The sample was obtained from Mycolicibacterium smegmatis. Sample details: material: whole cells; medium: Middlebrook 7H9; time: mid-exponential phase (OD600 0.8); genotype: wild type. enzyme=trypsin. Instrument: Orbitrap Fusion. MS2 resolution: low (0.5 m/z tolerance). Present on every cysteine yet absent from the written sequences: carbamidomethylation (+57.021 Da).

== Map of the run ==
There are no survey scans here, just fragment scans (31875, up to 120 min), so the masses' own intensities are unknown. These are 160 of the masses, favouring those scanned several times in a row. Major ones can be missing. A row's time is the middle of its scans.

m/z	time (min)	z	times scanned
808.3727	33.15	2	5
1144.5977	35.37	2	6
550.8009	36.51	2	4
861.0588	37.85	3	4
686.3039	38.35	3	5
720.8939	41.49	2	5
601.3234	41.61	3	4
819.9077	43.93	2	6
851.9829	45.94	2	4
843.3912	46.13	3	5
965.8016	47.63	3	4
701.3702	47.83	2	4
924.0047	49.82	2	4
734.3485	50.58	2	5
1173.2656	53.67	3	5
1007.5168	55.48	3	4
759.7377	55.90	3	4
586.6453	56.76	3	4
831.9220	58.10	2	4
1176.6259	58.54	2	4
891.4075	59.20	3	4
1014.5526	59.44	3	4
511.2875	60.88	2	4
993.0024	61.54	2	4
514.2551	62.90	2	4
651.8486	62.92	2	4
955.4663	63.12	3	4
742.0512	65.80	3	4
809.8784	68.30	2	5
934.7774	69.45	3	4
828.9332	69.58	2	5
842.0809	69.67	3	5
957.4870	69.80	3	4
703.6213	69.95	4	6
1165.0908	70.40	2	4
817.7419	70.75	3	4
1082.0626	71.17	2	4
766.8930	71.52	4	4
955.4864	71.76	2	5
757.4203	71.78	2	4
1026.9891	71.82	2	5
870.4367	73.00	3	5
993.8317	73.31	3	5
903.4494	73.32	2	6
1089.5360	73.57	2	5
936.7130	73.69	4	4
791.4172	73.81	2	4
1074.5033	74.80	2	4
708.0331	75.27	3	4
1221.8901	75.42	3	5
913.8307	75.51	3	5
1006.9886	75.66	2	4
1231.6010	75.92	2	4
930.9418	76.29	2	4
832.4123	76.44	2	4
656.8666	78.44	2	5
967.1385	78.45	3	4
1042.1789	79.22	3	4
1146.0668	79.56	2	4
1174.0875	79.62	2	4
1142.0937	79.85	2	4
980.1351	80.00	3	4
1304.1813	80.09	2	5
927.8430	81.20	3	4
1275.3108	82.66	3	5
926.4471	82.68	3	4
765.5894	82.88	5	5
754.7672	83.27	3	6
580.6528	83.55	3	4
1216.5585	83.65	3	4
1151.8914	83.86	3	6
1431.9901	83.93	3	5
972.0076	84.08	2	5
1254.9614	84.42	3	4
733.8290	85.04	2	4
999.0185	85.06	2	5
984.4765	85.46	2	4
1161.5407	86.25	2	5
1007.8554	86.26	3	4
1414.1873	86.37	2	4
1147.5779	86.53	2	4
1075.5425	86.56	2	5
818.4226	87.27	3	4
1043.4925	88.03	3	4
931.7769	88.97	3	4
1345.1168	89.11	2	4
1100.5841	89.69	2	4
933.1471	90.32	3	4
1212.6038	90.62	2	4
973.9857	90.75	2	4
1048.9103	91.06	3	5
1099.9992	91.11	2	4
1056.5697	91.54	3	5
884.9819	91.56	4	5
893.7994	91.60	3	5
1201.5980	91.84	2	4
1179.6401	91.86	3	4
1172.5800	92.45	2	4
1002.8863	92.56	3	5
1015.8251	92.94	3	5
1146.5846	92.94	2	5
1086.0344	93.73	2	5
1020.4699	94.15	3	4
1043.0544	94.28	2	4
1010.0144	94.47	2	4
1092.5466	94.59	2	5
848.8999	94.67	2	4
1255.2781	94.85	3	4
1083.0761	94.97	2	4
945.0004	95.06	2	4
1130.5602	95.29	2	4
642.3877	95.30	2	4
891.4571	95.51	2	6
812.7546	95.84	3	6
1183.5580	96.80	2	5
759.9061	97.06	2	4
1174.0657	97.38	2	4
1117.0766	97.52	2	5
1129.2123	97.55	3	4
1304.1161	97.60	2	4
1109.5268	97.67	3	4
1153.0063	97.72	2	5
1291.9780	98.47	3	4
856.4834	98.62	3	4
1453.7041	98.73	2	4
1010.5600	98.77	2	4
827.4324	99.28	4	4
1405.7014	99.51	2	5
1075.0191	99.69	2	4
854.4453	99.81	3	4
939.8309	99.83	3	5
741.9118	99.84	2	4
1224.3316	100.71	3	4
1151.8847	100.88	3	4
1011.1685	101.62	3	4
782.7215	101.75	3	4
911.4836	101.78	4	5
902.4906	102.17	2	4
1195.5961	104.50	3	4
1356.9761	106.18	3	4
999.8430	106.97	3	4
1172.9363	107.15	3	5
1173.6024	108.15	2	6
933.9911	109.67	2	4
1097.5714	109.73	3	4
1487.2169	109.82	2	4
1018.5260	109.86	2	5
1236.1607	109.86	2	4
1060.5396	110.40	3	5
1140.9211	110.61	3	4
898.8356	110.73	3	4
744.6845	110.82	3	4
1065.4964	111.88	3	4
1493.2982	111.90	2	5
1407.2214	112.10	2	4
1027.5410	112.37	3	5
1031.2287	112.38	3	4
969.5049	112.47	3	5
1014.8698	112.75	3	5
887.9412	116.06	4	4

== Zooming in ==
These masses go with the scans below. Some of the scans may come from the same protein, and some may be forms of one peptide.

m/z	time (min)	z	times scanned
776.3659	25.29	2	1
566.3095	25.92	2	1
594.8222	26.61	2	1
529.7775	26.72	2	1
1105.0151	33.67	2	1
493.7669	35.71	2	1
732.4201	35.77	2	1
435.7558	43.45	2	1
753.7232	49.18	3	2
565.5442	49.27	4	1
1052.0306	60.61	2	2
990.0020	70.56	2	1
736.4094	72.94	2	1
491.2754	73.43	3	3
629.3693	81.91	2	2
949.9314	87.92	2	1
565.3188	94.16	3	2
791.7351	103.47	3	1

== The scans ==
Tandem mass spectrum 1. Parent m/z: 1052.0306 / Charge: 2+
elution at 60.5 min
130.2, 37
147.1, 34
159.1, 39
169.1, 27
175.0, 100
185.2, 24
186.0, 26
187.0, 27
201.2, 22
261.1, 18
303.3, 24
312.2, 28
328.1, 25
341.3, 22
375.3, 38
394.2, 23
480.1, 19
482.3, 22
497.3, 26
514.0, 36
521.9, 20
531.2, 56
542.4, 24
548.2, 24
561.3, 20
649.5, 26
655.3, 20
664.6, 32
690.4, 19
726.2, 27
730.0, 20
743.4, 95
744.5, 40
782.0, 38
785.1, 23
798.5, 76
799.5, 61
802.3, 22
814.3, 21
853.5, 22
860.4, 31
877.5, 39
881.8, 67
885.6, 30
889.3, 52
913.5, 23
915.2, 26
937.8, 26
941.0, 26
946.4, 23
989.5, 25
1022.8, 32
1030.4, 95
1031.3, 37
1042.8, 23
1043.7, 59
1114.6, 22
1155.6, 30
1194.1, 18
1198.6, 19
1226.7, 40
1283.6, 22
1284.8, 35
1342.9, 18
Assigned peaks: 175.0 [y1], 185.2 [a2], 482.3 [b5-H2O], 521.9 [b9^2], 531.2 [y9^2 or y4-NH3], 548.2 [y4], 649.5 [y5], 877.5 [y7], 881.8 [y15^2], 913.5 [b8], 1155.6 [b10], 1226.7 [b11]
Leading candidate: VLETGQREELAPMTPFER
Reliability: 99%
Source protein: R3H domain-containing protein (MSMEG_6941, A0R7J6)

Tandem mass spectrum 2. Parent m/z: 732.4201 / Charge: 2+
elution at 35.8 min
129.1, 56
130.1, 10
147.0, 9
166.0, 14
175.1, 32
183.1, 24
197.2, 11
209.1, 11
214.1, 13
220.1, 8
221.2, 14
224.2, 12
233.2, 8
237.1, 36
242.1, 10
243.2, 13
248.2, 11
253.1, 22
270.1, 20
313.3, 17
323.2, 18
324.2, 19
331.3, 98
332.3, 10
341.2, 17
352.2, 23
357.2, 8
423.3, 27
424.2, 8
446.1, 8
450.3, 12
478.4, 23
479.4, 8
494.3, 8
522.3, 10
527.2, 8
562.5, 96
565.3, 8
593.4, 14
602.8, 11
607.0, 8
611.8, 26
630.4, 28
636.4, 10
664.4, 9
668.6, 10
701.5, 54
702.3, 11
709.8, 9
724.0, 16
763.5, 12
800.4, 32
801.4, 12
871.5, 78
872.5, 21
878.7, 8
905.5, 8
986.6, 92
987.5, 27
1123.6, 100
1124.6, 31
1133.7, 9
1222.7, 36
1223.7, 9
Assigned peaks: 175.1 [y1], 214.1 [a2], 224.2 [b2-H2O], 242.1 [b2], 313.3 [a3 or y3-H2O], 323.2 [b3-H2O], 324.2 [b3-NH3], 331.3 [y3], 341.2 [b3], 446.1 [y4], 478.4 [b4], 479.4 [b4 iso1], 562.5 [y11^2], 565.3 [a5], 593.4 [b5], 611.8 [y12^2], 630.4 [y6], 636.4 [a6 or b13-H2O^2], 664.4 [b6], 668.6 [y13^2], 701.5 [y7], 702.3 [y7 iso1], 763.5 [b7], 800.4 [y8], 801.4 [y8 iso1], 871.5 [y9], 872.5 [y9 iso1], 905.5 [b9], 986.6 [y10], 987.5 [y10 iso1], 1123.6 [y11], 1124.6 [y11 iso1], 1133.7 [b11], 1222.7 [y12], 1223.7 [y12 iso1]
Leading candidate: KIVHDAVAAIDGVR
Reliability: 99%
Source protein: R3H domain-containing protein (MSMEG_6941, A0R7J6)

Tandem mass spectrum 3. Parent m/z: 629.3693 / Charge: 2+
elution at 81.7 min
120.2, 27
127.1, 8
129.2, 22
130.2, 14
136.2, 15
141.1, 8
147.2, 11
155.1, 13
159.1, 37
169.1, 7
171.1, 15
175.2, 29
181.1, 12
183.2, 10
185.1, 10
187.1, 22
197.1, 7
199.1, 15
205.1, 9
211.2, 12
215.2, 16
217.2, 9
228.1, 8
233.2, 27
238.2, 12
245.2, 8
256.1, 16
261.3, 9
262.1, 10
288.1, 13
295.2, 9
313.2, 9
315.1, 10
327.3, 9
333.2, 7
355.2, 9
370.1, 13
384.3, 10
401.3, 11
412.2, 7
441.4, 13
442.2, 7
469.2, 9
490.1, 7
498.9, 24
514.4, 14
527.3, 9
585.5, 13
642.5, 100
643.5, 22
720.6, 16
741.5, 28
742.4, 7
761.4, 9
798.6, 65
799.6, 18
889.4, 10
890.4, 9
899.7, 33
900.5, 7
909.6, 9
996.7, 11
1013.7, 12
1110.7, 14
Assigned peaks: 175.2 [y1], 187.1 [b2-H2O], 205.1 [b2], 262.1 [b3], 288.1 [y2], 384.3 [y3-NH3], 401.3 [y3], 490.1 [y10-H2O^2], 498.9 [y10^2], 514.4 [y4], 527.3 [y11^2], 585.5 [y5], 642.5 [y6], 643.5 [y6 iso1], 741.5 [y7], 742.4 [y7 iso1], 798.6 [y8], 799.6 [y8 iso1], 899.7 [y9], 900.5 [y9 iso1], 996.7 [y10], 1110.7 [y12]
Leading candidate: FGGPTGVGALLLR
Reliability: 99%
Source protein: cysteine desulfurase (iscS, I7FZU0)

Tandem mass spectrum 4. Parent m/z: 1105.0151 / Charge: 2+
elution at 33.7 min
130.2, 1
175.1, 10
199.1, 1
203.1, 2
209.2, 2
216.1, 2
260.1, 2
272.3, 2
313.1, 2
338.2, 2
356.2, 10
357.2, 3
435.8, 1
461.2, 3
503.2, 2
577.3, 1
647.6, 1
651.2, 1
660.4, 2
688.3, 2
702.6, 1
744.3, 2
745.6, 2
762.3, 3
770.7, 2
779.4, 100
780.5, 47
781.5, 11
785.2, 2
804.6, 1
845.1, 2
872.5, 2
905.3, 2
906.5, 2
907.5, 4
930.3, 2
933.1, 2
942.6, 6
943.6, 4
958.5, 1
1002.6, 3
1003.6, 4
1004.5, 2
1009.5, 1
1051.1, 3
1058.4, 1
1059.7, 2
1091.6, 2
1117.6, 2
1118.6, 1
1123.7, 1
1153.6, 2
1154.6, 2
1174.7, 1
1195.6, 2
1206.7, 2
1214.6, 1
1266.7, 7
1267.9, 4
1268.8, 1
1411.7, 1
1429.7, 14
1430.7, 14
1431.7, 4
Assigned peaks: 175.1 [y1], 461.2 [b4-NH3], 762.3 [b6-NH3], 779.4 [b6], 780.5 [b6 iso1], 1430.7 [y14], 1431.7 [y14 iso1]
Leading candidate: YVTNWDDTPVAEAVATM[+15.9949]GPR
Reliability: 90%
Source protein: Pyridine nucleotide-disulfide oxidoreductase dimerization region (MSMEI_3927, I7FG62)

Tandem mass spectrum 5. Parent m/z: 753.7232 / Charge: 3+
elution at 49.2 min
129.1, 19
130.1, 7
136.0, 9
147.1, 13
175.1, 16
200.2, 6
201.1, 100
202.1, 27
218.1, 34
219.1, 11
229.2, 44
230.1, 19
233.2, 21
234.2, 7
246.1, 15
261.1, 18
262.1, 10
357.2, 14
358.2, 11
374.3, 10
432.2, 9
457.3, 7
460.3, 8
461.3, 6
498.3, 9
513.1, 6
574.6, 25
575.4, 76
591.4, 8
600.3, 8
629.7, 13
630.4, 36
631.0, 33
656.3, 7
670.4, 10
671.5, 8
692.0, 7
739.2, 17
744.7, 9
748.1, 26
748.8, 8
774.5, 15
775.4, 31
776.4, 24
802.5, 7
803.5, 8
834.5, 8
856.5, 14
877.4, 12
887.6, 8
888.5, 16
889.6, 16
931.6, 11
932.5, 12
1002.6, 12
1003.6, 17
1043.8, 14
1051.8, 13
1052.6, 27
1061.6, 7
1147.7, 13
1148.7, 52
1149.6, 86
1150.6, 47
Relative to scan 1, this peptide measures about 156.10 Da heavier. The peaks in common include that scan's y1 and y7. Moved by the same mass, divided by the ion's charge: scan 1's b9^2 to 600.3 (b10^2 here).
Assigned peaks: 175.1 [y1], 498.3 [b4], 600.3 [b10^2], 631.0 [y16^3], 692.0 [b12^2], 748.1 [precursor-H2O^3], 802.5 [y13^2], 856.5 [b15^2], 877.4 [y7], 1002.6 [y17^2], 1061.6 [y9]
Leading candidate: RVLETGQREELAPMTPFER
Reliability: 90%
Source protein: R3H domain-containing protein (MSMEG_6941, A0R7J6)

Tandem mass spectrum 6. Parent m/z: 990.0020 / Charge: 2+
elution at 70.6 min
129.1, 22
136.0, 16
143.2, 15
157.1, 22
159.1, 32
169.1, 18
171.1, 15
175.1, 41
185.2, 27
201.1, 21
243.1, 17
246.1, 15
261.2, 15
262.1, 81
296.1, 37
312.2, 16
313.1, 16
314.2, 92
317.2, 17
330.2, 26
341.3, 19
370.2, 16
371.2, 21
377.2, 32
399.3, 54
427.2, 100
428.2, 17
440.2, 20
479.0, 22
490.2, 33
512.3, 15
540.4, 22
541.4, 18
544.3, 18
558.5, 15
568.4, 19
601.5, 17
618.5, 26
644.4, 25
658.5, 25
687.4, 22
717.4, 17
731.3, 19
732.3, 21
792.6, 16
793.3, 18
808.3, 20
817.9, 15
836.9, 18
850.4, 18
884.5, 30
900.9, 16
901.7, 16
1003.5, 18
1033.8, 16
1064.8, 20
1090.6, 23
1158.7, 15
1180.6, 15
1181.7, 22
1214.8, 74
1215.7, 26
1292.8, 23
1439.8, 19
Assigned peaks: 129.1 [y1-H2O], 157.1 [a2], 185.2 [b2], 246.1 [y2], 296.1 [b3-H2O], 314.2 [b3], 317.2 [y3], 399.3 [a4], 427.2 [b4], 428.2 [b4 iso1], 512.3 [a5], 540.4 [b5], 544.3 [y5], 687.4 [b6], 1003.5 [b10], 1033.8 [y10], 1090.6 [y11], 1292.8 [y13], 1439.8 [y14]
Leading candidate: PSEIIFTTGGTESDNLAVK
Reliability: 99%
Source protein: cysteine desulfurase (iscS, I7FZU0)

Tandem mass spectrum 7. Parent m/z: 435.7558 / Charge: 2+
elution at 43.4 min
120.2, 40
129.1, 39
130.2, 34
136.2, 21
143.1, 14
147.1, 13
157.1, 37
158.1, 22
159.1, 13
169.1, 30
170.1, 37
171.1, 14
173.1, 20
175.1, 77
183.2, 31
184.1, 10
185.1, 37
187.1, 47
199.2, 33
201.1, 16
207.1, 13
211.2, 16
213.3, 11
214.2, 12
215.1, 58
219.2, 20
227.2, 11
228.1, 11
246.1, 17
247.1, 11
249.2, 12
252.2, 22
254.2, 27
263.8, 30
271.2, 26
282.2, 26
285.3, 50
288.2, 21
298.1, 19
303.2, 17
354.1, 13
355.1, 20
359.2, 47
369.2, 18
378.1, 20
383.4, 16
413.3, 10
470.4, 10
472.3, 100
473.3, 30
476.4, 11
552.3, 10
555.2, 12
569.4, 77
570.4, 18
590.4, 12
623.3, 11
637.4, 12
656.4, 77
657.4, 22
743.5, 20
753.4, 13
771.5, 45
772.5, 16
Assigned peaks: 157.1 [y1-H2O], 175.1 [y1], 187.1 [a2], 215.1 [b2], 271.2 [y2-NH3], 285.3 [y5^2], 288.2 [y2], 359.2 [y3], 472.3 [y4], 473.3 [y4 iso1], 552.3 [y5-NH3], 569.4 [y5], 570.4 [y5 iso1], 656.4 [y6], 657.4 [y6 iso1], 753.4 [y7-H2O], 771.5 [y7], 772.5 [y7 iso1]
Leading candidate: VDSPLALR
Reliability: 99%
Source protein: Hydrolase, alpha/beta fold family protein (MSMEG_1352, A0QS51)

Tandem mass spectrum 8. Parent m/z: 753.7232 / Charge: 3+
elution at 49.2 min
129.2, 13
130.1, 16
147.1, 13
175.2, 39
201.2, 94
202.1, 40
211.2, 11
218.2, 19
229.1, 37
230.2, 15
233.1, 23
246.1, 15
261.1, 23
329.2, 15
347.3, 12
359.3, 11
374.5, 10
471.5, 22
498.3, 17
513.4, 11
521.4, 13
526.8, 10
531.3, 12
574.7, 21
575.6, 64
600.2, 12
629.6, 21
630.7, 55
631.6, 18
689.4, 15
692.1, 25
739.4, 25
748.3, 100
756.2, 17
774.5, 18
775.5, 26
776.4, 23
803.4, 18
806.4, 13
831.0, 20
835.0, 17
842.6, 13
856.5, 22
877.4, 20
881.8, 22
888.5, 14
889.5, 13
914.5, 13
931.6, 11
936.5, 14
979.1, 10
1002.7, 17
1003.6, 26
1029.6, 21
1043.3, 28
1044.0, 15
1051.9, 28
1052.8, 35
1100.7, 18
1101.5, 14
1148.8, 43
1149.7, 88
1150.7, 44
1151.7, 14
The same precursor as scan 5 and at about the same time. Shared peaks include scan 5's b4, b10^2, b12^2, b15^2, y1, y7 and y17^2.
Assigned peaks: 175.2 [y1], 498.3 [b4], 531.3 [y9^2 or y4-NH3], 600.2 [b10^2], 692.1 [b12^2], 806.4 [b14^2], 831.0 [y14^2], 856.5 [b15^2], 877.4 [y7], 881.8 [y15^2], 1002.7 [y17^2], 1043.3 [b18^2 or y18-H2O^2], 1051.9 [y18^2]
Leading candidate: RVLETGQREELAPMTPFER
Reliability: 99%
Source protein: R3H domain-containing protein (MSMEG_6941, A0R7J6)

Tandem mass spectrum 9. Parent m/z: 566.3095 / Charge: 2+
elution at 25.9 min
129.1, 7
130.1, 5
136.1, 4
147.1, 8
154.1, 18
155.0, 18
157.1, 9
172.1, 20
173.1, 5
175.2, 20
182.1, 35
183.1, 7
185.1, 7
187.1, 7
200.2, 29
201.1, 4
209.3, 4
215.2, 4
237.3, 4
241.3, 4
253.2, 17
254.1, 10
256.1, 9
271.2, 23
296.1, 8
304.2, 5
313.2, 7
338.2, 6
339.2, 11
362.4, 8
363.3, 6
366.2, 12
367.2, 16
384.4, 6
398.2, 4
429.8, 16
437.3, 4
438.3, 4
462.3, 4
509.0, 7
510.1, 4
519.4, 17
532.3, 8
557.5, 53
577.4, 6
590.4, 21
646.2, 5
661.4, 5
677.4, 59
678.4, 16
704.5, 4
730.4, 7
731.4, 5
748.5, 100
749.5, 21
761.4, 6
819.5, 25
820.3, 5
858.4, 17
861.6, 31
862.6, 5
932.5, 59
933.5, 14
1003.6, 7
Assigned peaks: 157.1 [y1-H2O], 172.1 [a2], 175.2 [y1], 182.1 [b2-H2O], 200.2 [b2], 253.2 [b3-H2O], 271.2 [b3], 339.2 [y7^2], 366.2 [b4-H2O], 367.2 [b4-NH3], 384.4 [b4], 437.3 [b5-H2O], 438.3 [b5-NH3], 462.3 [y4], 519.4 [y5], 557.5 [precursor-H2O^2], 590.4 [y6], 677.4 [y7], 678.4 [y7 iso1], 730.4 [y8-H2O], 748.5 [y8], 749.5 [y8 iso1], 861.6 [y9], 862.6 [y9 iso1], 932.5 [y10], 933.5 [y10 iso1], 1003.6 [y11]
Leading candidate: QAALASAGTVSR
Reliability: 99%
Source protein: cysteine desulfurase (iscS, I7FZU0)

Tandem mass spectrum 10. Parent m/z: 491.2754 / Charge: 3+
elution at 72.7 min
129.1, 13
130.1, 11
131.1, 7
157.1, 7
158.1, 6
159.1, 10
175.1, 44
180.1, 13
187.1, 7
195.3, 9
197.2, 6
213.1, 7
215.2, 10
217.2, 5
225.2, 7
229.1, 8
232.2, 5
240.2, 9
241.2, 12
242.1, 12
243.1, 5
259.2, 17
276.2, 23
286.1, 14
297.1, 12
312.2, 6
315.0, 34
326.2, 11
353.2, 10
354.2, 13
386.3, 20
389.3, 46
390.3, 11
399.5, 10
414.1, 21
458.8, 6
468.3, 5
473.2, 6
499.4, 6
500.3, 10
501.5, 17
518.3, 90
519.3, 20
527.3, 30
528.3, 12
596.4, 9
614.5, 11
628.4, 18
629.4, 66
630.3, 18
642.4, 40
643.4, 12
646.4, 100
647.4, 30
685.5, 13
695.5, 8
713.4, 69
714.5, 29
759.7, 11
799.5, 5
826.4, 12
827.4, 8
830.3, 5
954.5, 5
Assigned peaks: 157.1 [y1-H2O], 175.1 [y1], 195.3 [y3^2], 276.2 [y2], 297.1 [b3-H2O], 386.3 [a4], 389.3 [y3], 390.3 [y3 iso1], 414.1 [b4 or b8^2], 473.2 [y8^2], 499.4 [a5], 500.3 [y4-H2O], 518.3 [y4], 519.3 [y4 iso1], 527.3 [b5], 528.3 [b5 iso1], 628.4 [y5-H2O], 629.4 [y5-NH3], 630.3 [y5-NH3 iso1], 642.4 [b6], 643.4 [b6 iso1], 646.4 [y5], 647.4 [y5 iso1], 713.4 [b7], 714.5 [b7 iso1], 826.4 [b8], 827.4 [b8 iso1], 954.5 [b9]
Leading candidate: KGEVLDALQELTR
Reliability: 99%
Source protein: R3H domain-containing protein (MSMEG_6941, A0R7J6)

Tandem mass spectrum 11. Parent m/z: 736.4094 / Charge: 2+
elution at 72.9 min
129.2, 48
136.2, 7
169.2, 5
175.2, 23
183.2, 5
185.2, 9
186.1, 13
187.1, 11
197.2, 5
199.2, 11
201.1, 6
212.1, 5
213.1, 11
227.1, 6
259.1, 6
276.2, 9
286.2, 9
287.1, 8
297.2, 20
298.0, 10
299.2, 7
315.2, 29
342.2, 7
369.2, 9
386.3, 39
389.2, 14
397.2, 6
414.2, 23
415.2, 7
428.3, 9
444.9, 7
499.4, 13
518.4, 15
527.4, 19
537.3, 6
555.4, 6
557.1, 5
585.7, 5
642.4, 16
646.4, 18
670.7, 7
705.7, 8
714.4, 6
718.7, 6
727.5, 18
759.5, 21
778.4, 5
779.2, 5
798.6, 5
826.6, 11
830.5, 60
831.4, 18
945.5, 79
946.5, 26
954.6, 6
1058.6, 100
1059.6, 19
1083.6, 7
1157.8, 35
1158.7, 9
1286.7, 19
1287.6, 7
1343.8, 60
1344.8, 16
Same neutral mass as scan 10, at another charge and at about the same time. Shared peaks include that scan's b6, b8, b9, y1, y2, y3, y4 and y5.
Assigned peaks: 169.2 [b2-NH3], 175.2 [y1], 186.1 [b2], 259.1 [y2-NH3], 276.2 [y2], 297.2 [b3-H2O], 315.2 [b3], 386.3 [a4], 389.2 [y3], 397.2 [b4-NH3], 414.2 [b4], 415.2 [b4 iso1], 499.4 [a5], 518.4 [y4], 527.4 [b5], 642.4 [b6], 646.4 [y5], 727.5 [precursor-H2O^2], 759.5 [y6], 798.6 [a8], 826.6 [b8], 830.5 [y7], 831.4 [y7 iso1], 945.5 [y8], 946.5 [y8 iso1], 954.6 [b9], 1058.6 [y9], 1059.6 [y9 iso1], 1083.6 [b10], 1157.8 [y10], 1158.7 [y10 iso1], 1286.7 [y11], 1287.6 [y11 iso1], 1343.8 [y12], 1344.8 [y12 iso1]
Leading candidate: KGEVLDALQELTR
Reliability: 99%
Source protein: R3H domain-containing protein (MSMEG_6941, A0R7J6)

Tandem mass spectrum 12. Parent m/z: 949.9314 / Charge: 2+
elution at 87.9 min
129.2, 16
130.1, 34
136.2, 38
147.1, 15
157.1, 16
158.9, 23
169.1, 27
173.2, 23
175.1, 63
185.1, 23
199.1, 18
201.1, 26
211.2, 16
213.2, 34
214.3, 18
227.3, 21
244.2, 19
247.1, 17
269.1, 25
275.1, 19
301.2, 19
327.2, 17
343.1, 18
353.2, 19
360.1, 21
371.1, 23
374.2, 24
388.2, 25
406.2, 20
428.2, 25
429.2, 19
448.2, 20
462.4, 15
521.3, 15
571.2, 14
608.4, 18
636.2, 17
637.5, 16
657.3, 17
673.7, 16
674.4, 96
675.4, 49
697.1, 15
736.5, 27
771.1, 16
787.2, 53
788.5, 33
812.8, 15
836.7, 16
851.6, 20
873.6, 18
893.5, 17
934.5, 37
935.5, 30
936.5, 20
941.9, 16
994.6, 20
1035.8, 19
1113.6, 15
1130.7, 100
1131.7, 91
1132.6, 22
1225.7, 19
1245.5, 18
Assigned peaks: 136.2 [imm(Y)], 157.1 [y1-H2O], 173.2 [b2], 175.1 [y1], 269.1 [b4-H2O], 374.2 [y3-NH3], 406.2 [a5], 448.2 [y4], 636.2 [b7-H2O], 657.3 [y6-NH3], 674.4 [y6], 675.4 [y6 iso1], 934.5 [y8], 1113.6 [y10-NH3], 1130.7 [y10], 1131.7 [y10 iso1], 1225.7 [b12]
Leading candidate: GDGGFGYDPVFLPEGSER
Reliability: 90%
Source protein: dITP/XTP pyrophosphatase (MSMEI_4773, I7GD46)

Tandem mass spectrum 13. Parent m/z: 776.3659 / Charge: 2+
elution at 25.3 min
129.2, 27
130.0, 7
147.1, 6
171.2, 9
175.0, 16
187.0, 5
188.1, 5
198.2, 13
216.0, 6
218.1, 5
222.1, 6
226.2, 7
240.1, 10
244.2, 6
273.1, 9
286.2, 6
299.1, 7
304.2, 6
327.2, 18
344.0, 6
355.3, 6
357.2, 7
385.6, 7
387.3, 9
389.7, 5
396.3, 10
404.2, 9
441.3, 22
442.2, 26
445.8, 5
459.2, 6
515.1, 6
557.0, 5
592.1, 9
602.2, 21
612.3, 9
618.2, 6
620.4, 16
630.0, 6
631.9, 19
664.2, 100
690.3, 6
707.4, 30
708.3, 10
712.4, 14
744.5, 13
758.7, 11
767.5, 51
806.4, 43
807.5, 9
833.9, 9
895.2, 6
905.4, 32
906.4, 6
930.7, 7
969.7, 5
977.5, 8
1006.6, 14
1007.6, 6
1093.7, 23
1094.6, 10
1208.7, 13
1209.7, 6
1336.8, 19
Assigned peaks: 188.1 [a2], 198.2 [b2-H2O], 286.2 [y3-NH3], 327.2 [b4-NH3], 387.3 [y4-NH3], 404.2 [y4 or y8^2], 441.3 [b5-H2O], 442.2 [b5-NH3], 459.2 [b5], 620.4 [y6], 690.3 [y7-NH3], 707.4 [y7], 708.3 [y7 iso1], 712.4 [y15^2], 767.5 [precursor-H2O^2], 806.4 [y8], 807.5 [y8 iso1], 905.4 [y9], 906.4 [y9 iso1], 1006.6 [y10], 1007.6 [y10 iso1], 1093.7 [y11], 1094.6 [y11 iso1], 1208.7 [y12], 1209.7 [y12 iso1], 1336.8 [y14]
Leading candidate: QSGADSTVVSSETAGR
Reliability: 99%
Source protein: Transmembrane cation transporter (MSMEI_1903, I7FA13)

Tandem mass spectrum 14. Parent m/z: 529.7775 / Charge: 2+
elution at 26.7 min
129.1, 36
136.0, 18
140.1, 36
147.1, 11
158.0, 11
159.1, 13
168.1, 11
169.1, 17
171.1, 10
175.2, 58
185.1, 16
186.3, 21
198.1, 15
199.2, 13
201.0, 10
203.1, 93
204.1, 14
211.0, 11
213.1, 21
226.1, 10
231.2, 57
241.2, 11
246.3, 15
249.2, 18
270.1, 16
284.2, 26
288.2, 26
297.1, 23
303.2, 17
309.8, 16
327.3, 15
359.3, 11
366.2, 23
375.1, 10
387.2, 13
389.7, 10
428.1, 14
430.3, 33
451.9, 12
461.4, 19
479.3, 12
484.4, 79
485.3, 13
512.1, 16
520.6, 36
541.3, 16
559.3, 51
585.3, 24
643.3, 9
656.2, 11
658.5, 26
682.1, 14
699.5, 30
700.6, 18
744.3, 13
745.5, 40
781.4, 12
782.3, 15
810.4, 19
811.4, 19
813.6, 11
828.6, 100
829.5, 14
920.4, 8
Assigned peaks: 175.2 [y1], 203.1 [a2], 213.1 [b2-H2O], 231.2 [b2], 387.2 [y3], 479.3 [y8^2], 484.4 [y4], 485.3 [y4 iso1], 520.6 [precursor-H2O^2], 585.3 [y5], 699.5 [y6], 700.6 [y6 iso1], 828.6 [y7], 829.5 [y7 iso1]
Leading candidate: TEENTPLVR
Reliability: 99%
Source protein: Uncharacterized protein (MSMEG_6158, A0R5E0)

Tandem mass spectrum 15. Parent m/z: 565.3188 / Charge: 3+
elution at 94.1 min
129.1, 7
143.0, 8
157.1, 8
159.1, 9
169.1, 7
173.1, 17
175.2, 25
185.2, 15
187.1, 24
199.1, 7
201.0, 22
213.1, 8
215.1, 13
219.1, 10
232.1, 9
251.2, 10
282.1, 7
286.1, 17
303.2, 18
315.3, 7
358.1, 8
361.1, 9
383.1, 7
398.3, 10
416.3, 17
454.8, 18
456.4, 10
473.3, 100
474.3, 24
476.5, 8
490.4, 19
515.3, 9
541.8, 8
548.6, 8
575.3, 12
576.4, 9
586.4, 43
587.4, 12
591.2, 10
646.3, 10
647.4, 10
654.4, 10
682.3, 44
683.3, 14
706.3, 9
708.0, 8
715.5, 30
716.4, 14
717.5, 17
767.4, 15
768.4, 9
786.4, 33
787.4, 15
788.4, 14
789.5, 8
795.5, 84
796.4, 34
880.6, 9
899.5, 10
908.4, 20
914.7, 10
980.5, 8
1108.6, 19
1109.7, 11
Assigned peaks: 129.1 [a1], 157.1 [y1-H2O], 175.2 [y1], 232.1 [y2], 303.2 [y3], 383.1 [b3], 398.3 [y4-H2O or b7^2], 416.3 [y4], 454.8 [b8^2], 473.3 [y5], 474.3 [y5 iso1], 490.4 [b9^2], 586.4 [y6], 587.4 [y6 iso1], 591.2 [y12^2], 647.4 [y13-H2O^2], 654.4 [a6], 682.3 [b6], 683.3 [b6 iso1], 715.5 [y7], 716.4 [y7 iso1], 767.4 [a7], 786.4 [y8], 787.4 [y8 iso1], 795.5 [b7], 796.4 [b7 iso1], 899.5 [y9], 908.4 [b8], 1108.6 [b10], 1109.7 [b10 iso1]
Leading candidate: RPEMPALLAELGLAGR
Reliability: 99%
Source protein: Coproporphyrinogen III oxidase (hemY, I7FCD0)

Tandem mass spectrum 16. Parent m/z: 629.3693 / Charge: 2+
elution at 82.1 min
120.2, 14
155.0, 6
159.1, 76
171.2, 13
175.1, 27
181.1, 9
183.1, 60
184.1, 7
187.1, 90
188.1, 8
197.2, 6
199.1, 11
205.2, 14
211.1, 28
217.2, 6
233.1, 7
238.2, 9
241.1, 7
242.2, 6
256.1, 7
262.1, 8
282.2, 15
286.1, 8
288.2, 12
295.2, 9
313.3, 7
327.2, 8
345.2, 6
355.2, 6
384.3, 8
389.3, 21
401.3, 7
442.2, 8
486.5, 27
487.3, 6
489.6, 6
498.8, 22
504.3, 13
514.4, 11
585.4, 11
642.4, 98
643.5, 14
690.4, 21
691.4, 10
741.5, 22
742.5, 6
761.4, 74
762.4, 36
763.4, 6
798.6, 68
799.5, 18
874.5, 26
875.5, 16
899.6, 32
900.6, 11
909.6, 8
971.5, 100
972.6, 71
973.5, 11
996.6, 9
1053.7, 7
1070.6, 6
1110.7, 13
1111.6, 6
The same precursor as scan 3 and at about the same time. Shared peaks include that scan's y5, y6, y7, y8, y9, y10, y10^2 and y12.
Assigned peaks: 175.1 [y1], 187.1 [b2-H2O], 205.2 [b2], 262.1 [b3], 288.2 [y2], 384.3 [y3-NH3], 401.3 [y3], 442.2 [b5-H2O], 498.8 [y10^2], 514.4 [y4], 585.4 [y5], 642.4 [y6], 643.5 [y6 iso1], 741.5 [y7], 742.5 [y7 iso1], 798.6 [y8], 799.5 [y8 iso1], 899.6 [y9], 900.6 [y9 iso1], 996.6 [y10], 1053.7 [y11], 1110.7 [y12], 1111.6 [y12 iso1]
Leading candidate: FGGPTGVGALLLR
Reliability: 99%
Source protein: cysteine desulfurase (iscS, I7FZU0)

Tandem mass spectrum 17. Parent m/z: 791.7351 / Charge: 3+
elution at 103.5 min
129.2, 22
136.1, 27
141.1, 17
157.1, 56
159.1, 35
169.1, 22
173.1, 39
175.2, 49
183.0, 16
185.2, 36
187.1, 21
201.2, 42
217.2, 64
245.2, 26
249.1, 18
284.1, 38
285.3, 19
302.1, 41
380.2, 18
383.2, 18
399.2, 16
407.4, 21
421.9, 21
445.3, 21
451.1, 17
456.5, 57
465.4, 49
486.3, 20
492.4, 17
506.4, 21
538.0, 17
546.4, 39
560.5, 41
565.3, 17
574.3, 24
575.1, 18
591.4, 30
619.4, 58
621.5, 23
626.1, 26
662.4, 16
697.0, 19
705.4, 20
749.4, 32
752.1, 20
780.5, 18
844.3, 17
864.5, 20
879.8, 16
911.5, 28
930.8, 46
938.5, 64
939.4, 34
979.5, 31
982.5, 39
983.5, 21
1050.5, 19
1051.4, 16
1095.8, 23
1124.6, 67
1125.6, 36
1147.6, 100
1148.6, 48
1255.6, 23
Assigned peaks: 157.1 [y1-H2O or a2], 175.2 [y1], 185.2 [b2], 445.3 [b8^2], 492.4 [y4], 565.3 [y11-H2O^2], 574.3 [y11^2 or y5-NH3], 591.4 [y5], 662.4 [y6], 749.4 [y7], 864.5 [y8], 979.5 [y9], 1050.5 [y10], 1051.4 [y10 iso1], 1147.6 [y11], 1148.6 [y11 iso1]
Leading candidate: ALPFAEIFHSLPADDSAVSVMR
Reliability: 90%
Source protein: PAS/PAC sensor protein (MSMEI_2139, I7G7G9)

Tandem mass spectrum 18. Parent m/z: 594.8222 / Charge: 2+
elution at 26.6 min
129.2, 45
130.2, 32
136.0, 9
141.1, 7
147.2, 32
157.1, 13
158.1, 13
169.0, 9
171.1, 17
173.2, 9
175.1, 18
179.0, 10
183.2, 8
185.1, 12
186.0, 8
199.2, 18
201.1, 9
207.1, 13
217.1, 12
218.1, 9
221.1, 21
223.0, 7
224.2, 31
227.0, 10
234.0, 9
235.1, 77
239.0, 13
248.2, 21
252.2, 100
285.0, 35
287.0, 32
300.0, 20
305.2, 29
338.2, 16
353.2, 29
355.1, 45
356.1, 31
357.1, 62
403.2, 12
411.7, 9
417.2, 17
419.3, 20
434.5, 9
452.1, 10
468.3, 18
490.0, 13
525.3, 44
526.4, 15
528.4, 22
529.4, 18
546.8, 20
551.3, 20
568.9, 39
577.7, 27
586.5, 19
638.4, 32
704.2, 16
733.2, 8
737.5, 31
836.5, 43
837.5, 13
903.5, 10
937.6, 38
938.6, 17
Assigned peaks: 129.2 [y1-H2O], 136.0 [imm(Y)], 147.2 [y1], 224.2 [a2], 235.1 [b2-NH3], 248.2 [y2], 252.2 [b2], 305.2 [y3], 353.2 [b3], 452.1 [b4], 468.3 [y4], 525.3 [y5], 526.4 [y5 iso1], 551.3 [b5], 638.4 [y6], 737.5 [y7], 836.5 [y8], 837.5 [y8 iso1], 937.6 [y9], 938.6 [y9 iso1]
Leading candidate: NHTVVIGYGTK
Reliability: 99%
Source protein: Transmembrane cation transporter (MSMEI_1903, I7FA13)

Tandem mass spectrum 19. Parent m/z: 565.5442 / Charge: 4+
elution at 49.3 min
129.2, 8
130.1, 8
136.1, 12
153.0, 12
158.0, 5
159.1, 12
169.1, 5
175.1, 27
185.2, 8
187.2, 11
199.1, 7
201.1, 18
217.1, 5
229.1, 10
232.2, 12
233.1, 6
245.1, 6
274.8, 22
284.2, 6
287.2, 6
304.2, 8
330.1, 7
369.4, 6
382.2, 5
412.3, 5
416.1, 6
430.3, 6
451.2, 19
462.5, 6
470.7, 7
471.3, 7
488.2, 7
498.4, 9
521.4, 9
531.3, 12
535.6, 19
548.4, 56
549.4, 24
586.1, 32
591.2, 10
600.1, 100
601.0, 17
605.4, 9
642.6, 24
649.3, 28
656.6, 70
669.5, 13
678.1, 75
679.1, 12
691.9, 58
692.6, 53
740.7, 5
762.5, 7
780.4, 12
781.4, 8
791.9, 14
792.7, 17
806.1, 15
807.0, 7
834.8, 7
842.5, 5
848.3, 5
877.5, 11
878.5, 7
Same neutral mass as scan 5, in a different charge state and at about the same time. Recurring here: that scan's b4, b10^2, b12^2, y1 and y7.
Assigned peaks: 175.1 [y1], 185.2 [b3^2], 274.8 [y4^2], 287.2 [y2-NH3], 304.2 [y2], 369.4 [b3], 451.2 [y3], 498.4 [b4], 531.3 [y9^2 or y4-NH3], 535.6 [b9^2 or y13^3], 548.4 [y4], 549.4 [y4 iso1], 600.1 [b10^2], 649.3 [y5], 656.6 [b11^2], 691.9 [b12^2], 780.4 [y6], 806.1 [b14^2], 877.5 [y7], 878.5 [y7 iso1]
Leading candidate: RVLETGQREELAPMTPFER
Reliability: 99%
Source protein: R3H domain-containing protein (MSMEG_6941, A0R7J6)

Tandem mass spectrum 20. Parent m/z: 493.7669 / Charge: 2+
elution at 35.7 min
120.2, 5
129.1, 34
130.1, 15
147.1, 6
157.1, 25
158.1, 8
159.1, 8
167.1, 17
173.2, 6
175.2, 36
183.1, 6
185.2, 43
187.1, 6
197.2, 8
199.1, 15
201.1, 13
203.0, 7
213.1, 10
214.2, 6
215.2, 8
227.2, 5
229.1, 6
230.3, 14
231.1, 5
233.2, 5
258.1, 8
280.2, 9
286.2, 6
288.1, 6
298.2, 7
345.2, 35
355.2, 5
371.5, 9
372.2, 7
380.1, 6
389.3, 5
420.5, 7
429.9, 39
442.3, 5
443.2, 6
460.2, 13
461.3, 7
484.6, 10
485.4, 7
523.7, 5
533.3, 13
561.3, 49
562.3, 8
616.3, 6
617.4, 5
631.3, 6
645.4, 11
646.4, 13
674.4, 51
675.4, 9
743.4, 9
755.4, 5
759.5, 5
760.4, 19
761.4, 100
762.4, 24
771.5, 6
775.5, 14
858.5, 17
Assigned peaks: 129.1 [b2], 157.1 [y1-H2O], 175.2 [y1], 345.2 [y3], 429.9 [y8^2], 442.3 [y4-H2O], 443.2 [y4-NH3], 460.2 [y4], 484.6 [precursor-H2O^2], 561.3 [y5], 562.3 [y5 iso1], 674.4 [y6], 675.4 [y6 iso1], 743.4 [y7-H2O], 761.4 [y7], 762.4 [y7 iso1], 858.5 [y8]
Leading candidate: GAPSLTDAVR
Reliability: 99%
Source protein: Coproporphyrinogen III oxidase (hemY, I7FCD0)

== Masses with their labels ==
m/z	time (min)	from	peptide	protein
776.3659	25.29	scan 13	QSGADSTVVSSETAGR	Transmembrane cation transporter (I7FA13)
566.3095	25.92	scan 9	QAALASAGTVSR	iscS
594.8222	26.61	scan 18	NHTVVIGYGTK	Transmembrane cation transporter (I7FA13)
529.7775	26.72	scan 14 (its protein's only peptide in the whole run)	TEENTPLVR	Uncharacterized protein (A0R5E0) (rests on one peptide)
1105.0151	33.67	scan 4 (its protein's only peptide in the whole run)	YVTNWDDTPVAEAVATM[+15.9949]GPR	Pyridine nucleotide-disulfide oxidoreductase dimerization region (I7FG62) (rests on one peptide)
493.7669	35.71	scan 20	GAPSLTDAVR	hemY
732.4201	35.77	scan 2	KIVHDAVAAIDGVR	R3H domain-containing protein (A0R7J6)
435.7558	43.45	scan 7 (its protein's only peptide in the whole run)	VDSPLALR	Hydrolase, alpha/beta fold family protein (A0QS51) (rests on one peptide)
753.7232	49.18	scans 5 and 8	RVLETGQREELAPMTPFER	R3H domain-containing protein (A0R7J6)
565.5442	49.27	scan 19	RVLETGQREELAPMTPFER	R3H domain-containing protein (A0R7J6)
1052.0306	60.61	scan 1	VLETGQREELAPMTPFER	R3H domain-containing protein (A0R7J6)
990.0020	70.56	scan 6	PSEIIFTTGGTESDNLAVK	iscS
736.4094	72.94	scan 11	KGEVLDALQELTR	R3H domain-containing protein (A0R7J6)
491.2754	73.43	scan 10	KGEVLDALQELTR	R3H domain-containing protein (A0R7J6)
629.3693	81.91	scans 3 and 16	FGGPTGVGALLLR	iscS
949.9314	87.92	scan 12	GDGGFGYDPVFLPEGSER	dITP/XTP pyrophosphatase (I7GD46)
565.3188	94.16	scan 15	RPEMPALLAELGLAGR	hemY
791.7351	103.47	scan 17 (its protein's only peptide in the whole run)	ALPFAEIFHSLPADDSAVSVMR	PAS/PAC sensor protein (I7G7G9) (rests on one peptide)

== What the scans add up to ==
- Scans 1, 2, 5, 8, 10, 11 and 19: 4 peptides of R3H domain-containing protein (MSMEG_6941, A0R7J6). These scans cover residues 84-96 and 134-166 of its 183 residues.
- Scans 3, 6, 9 and 16: 3 peptides of cysteine desulfurase (iscS, I7FZU0). These scans cover residues 68-86, 216-228 and 393-404 of its 404 residues.
- Scans 13 and 18: 2 peptides of Transmembrane cation transporter (MSMEI_1903, I7FA13). These scans cover residues 154-164 and 265-280 of its 364 residues.
- Scans 15 and 20: 2 peptides of Coproporphyrinogen III oxidase (hemY, I7FCD0). These scans cover residues 65-80 and 193-202 of its 453 residues.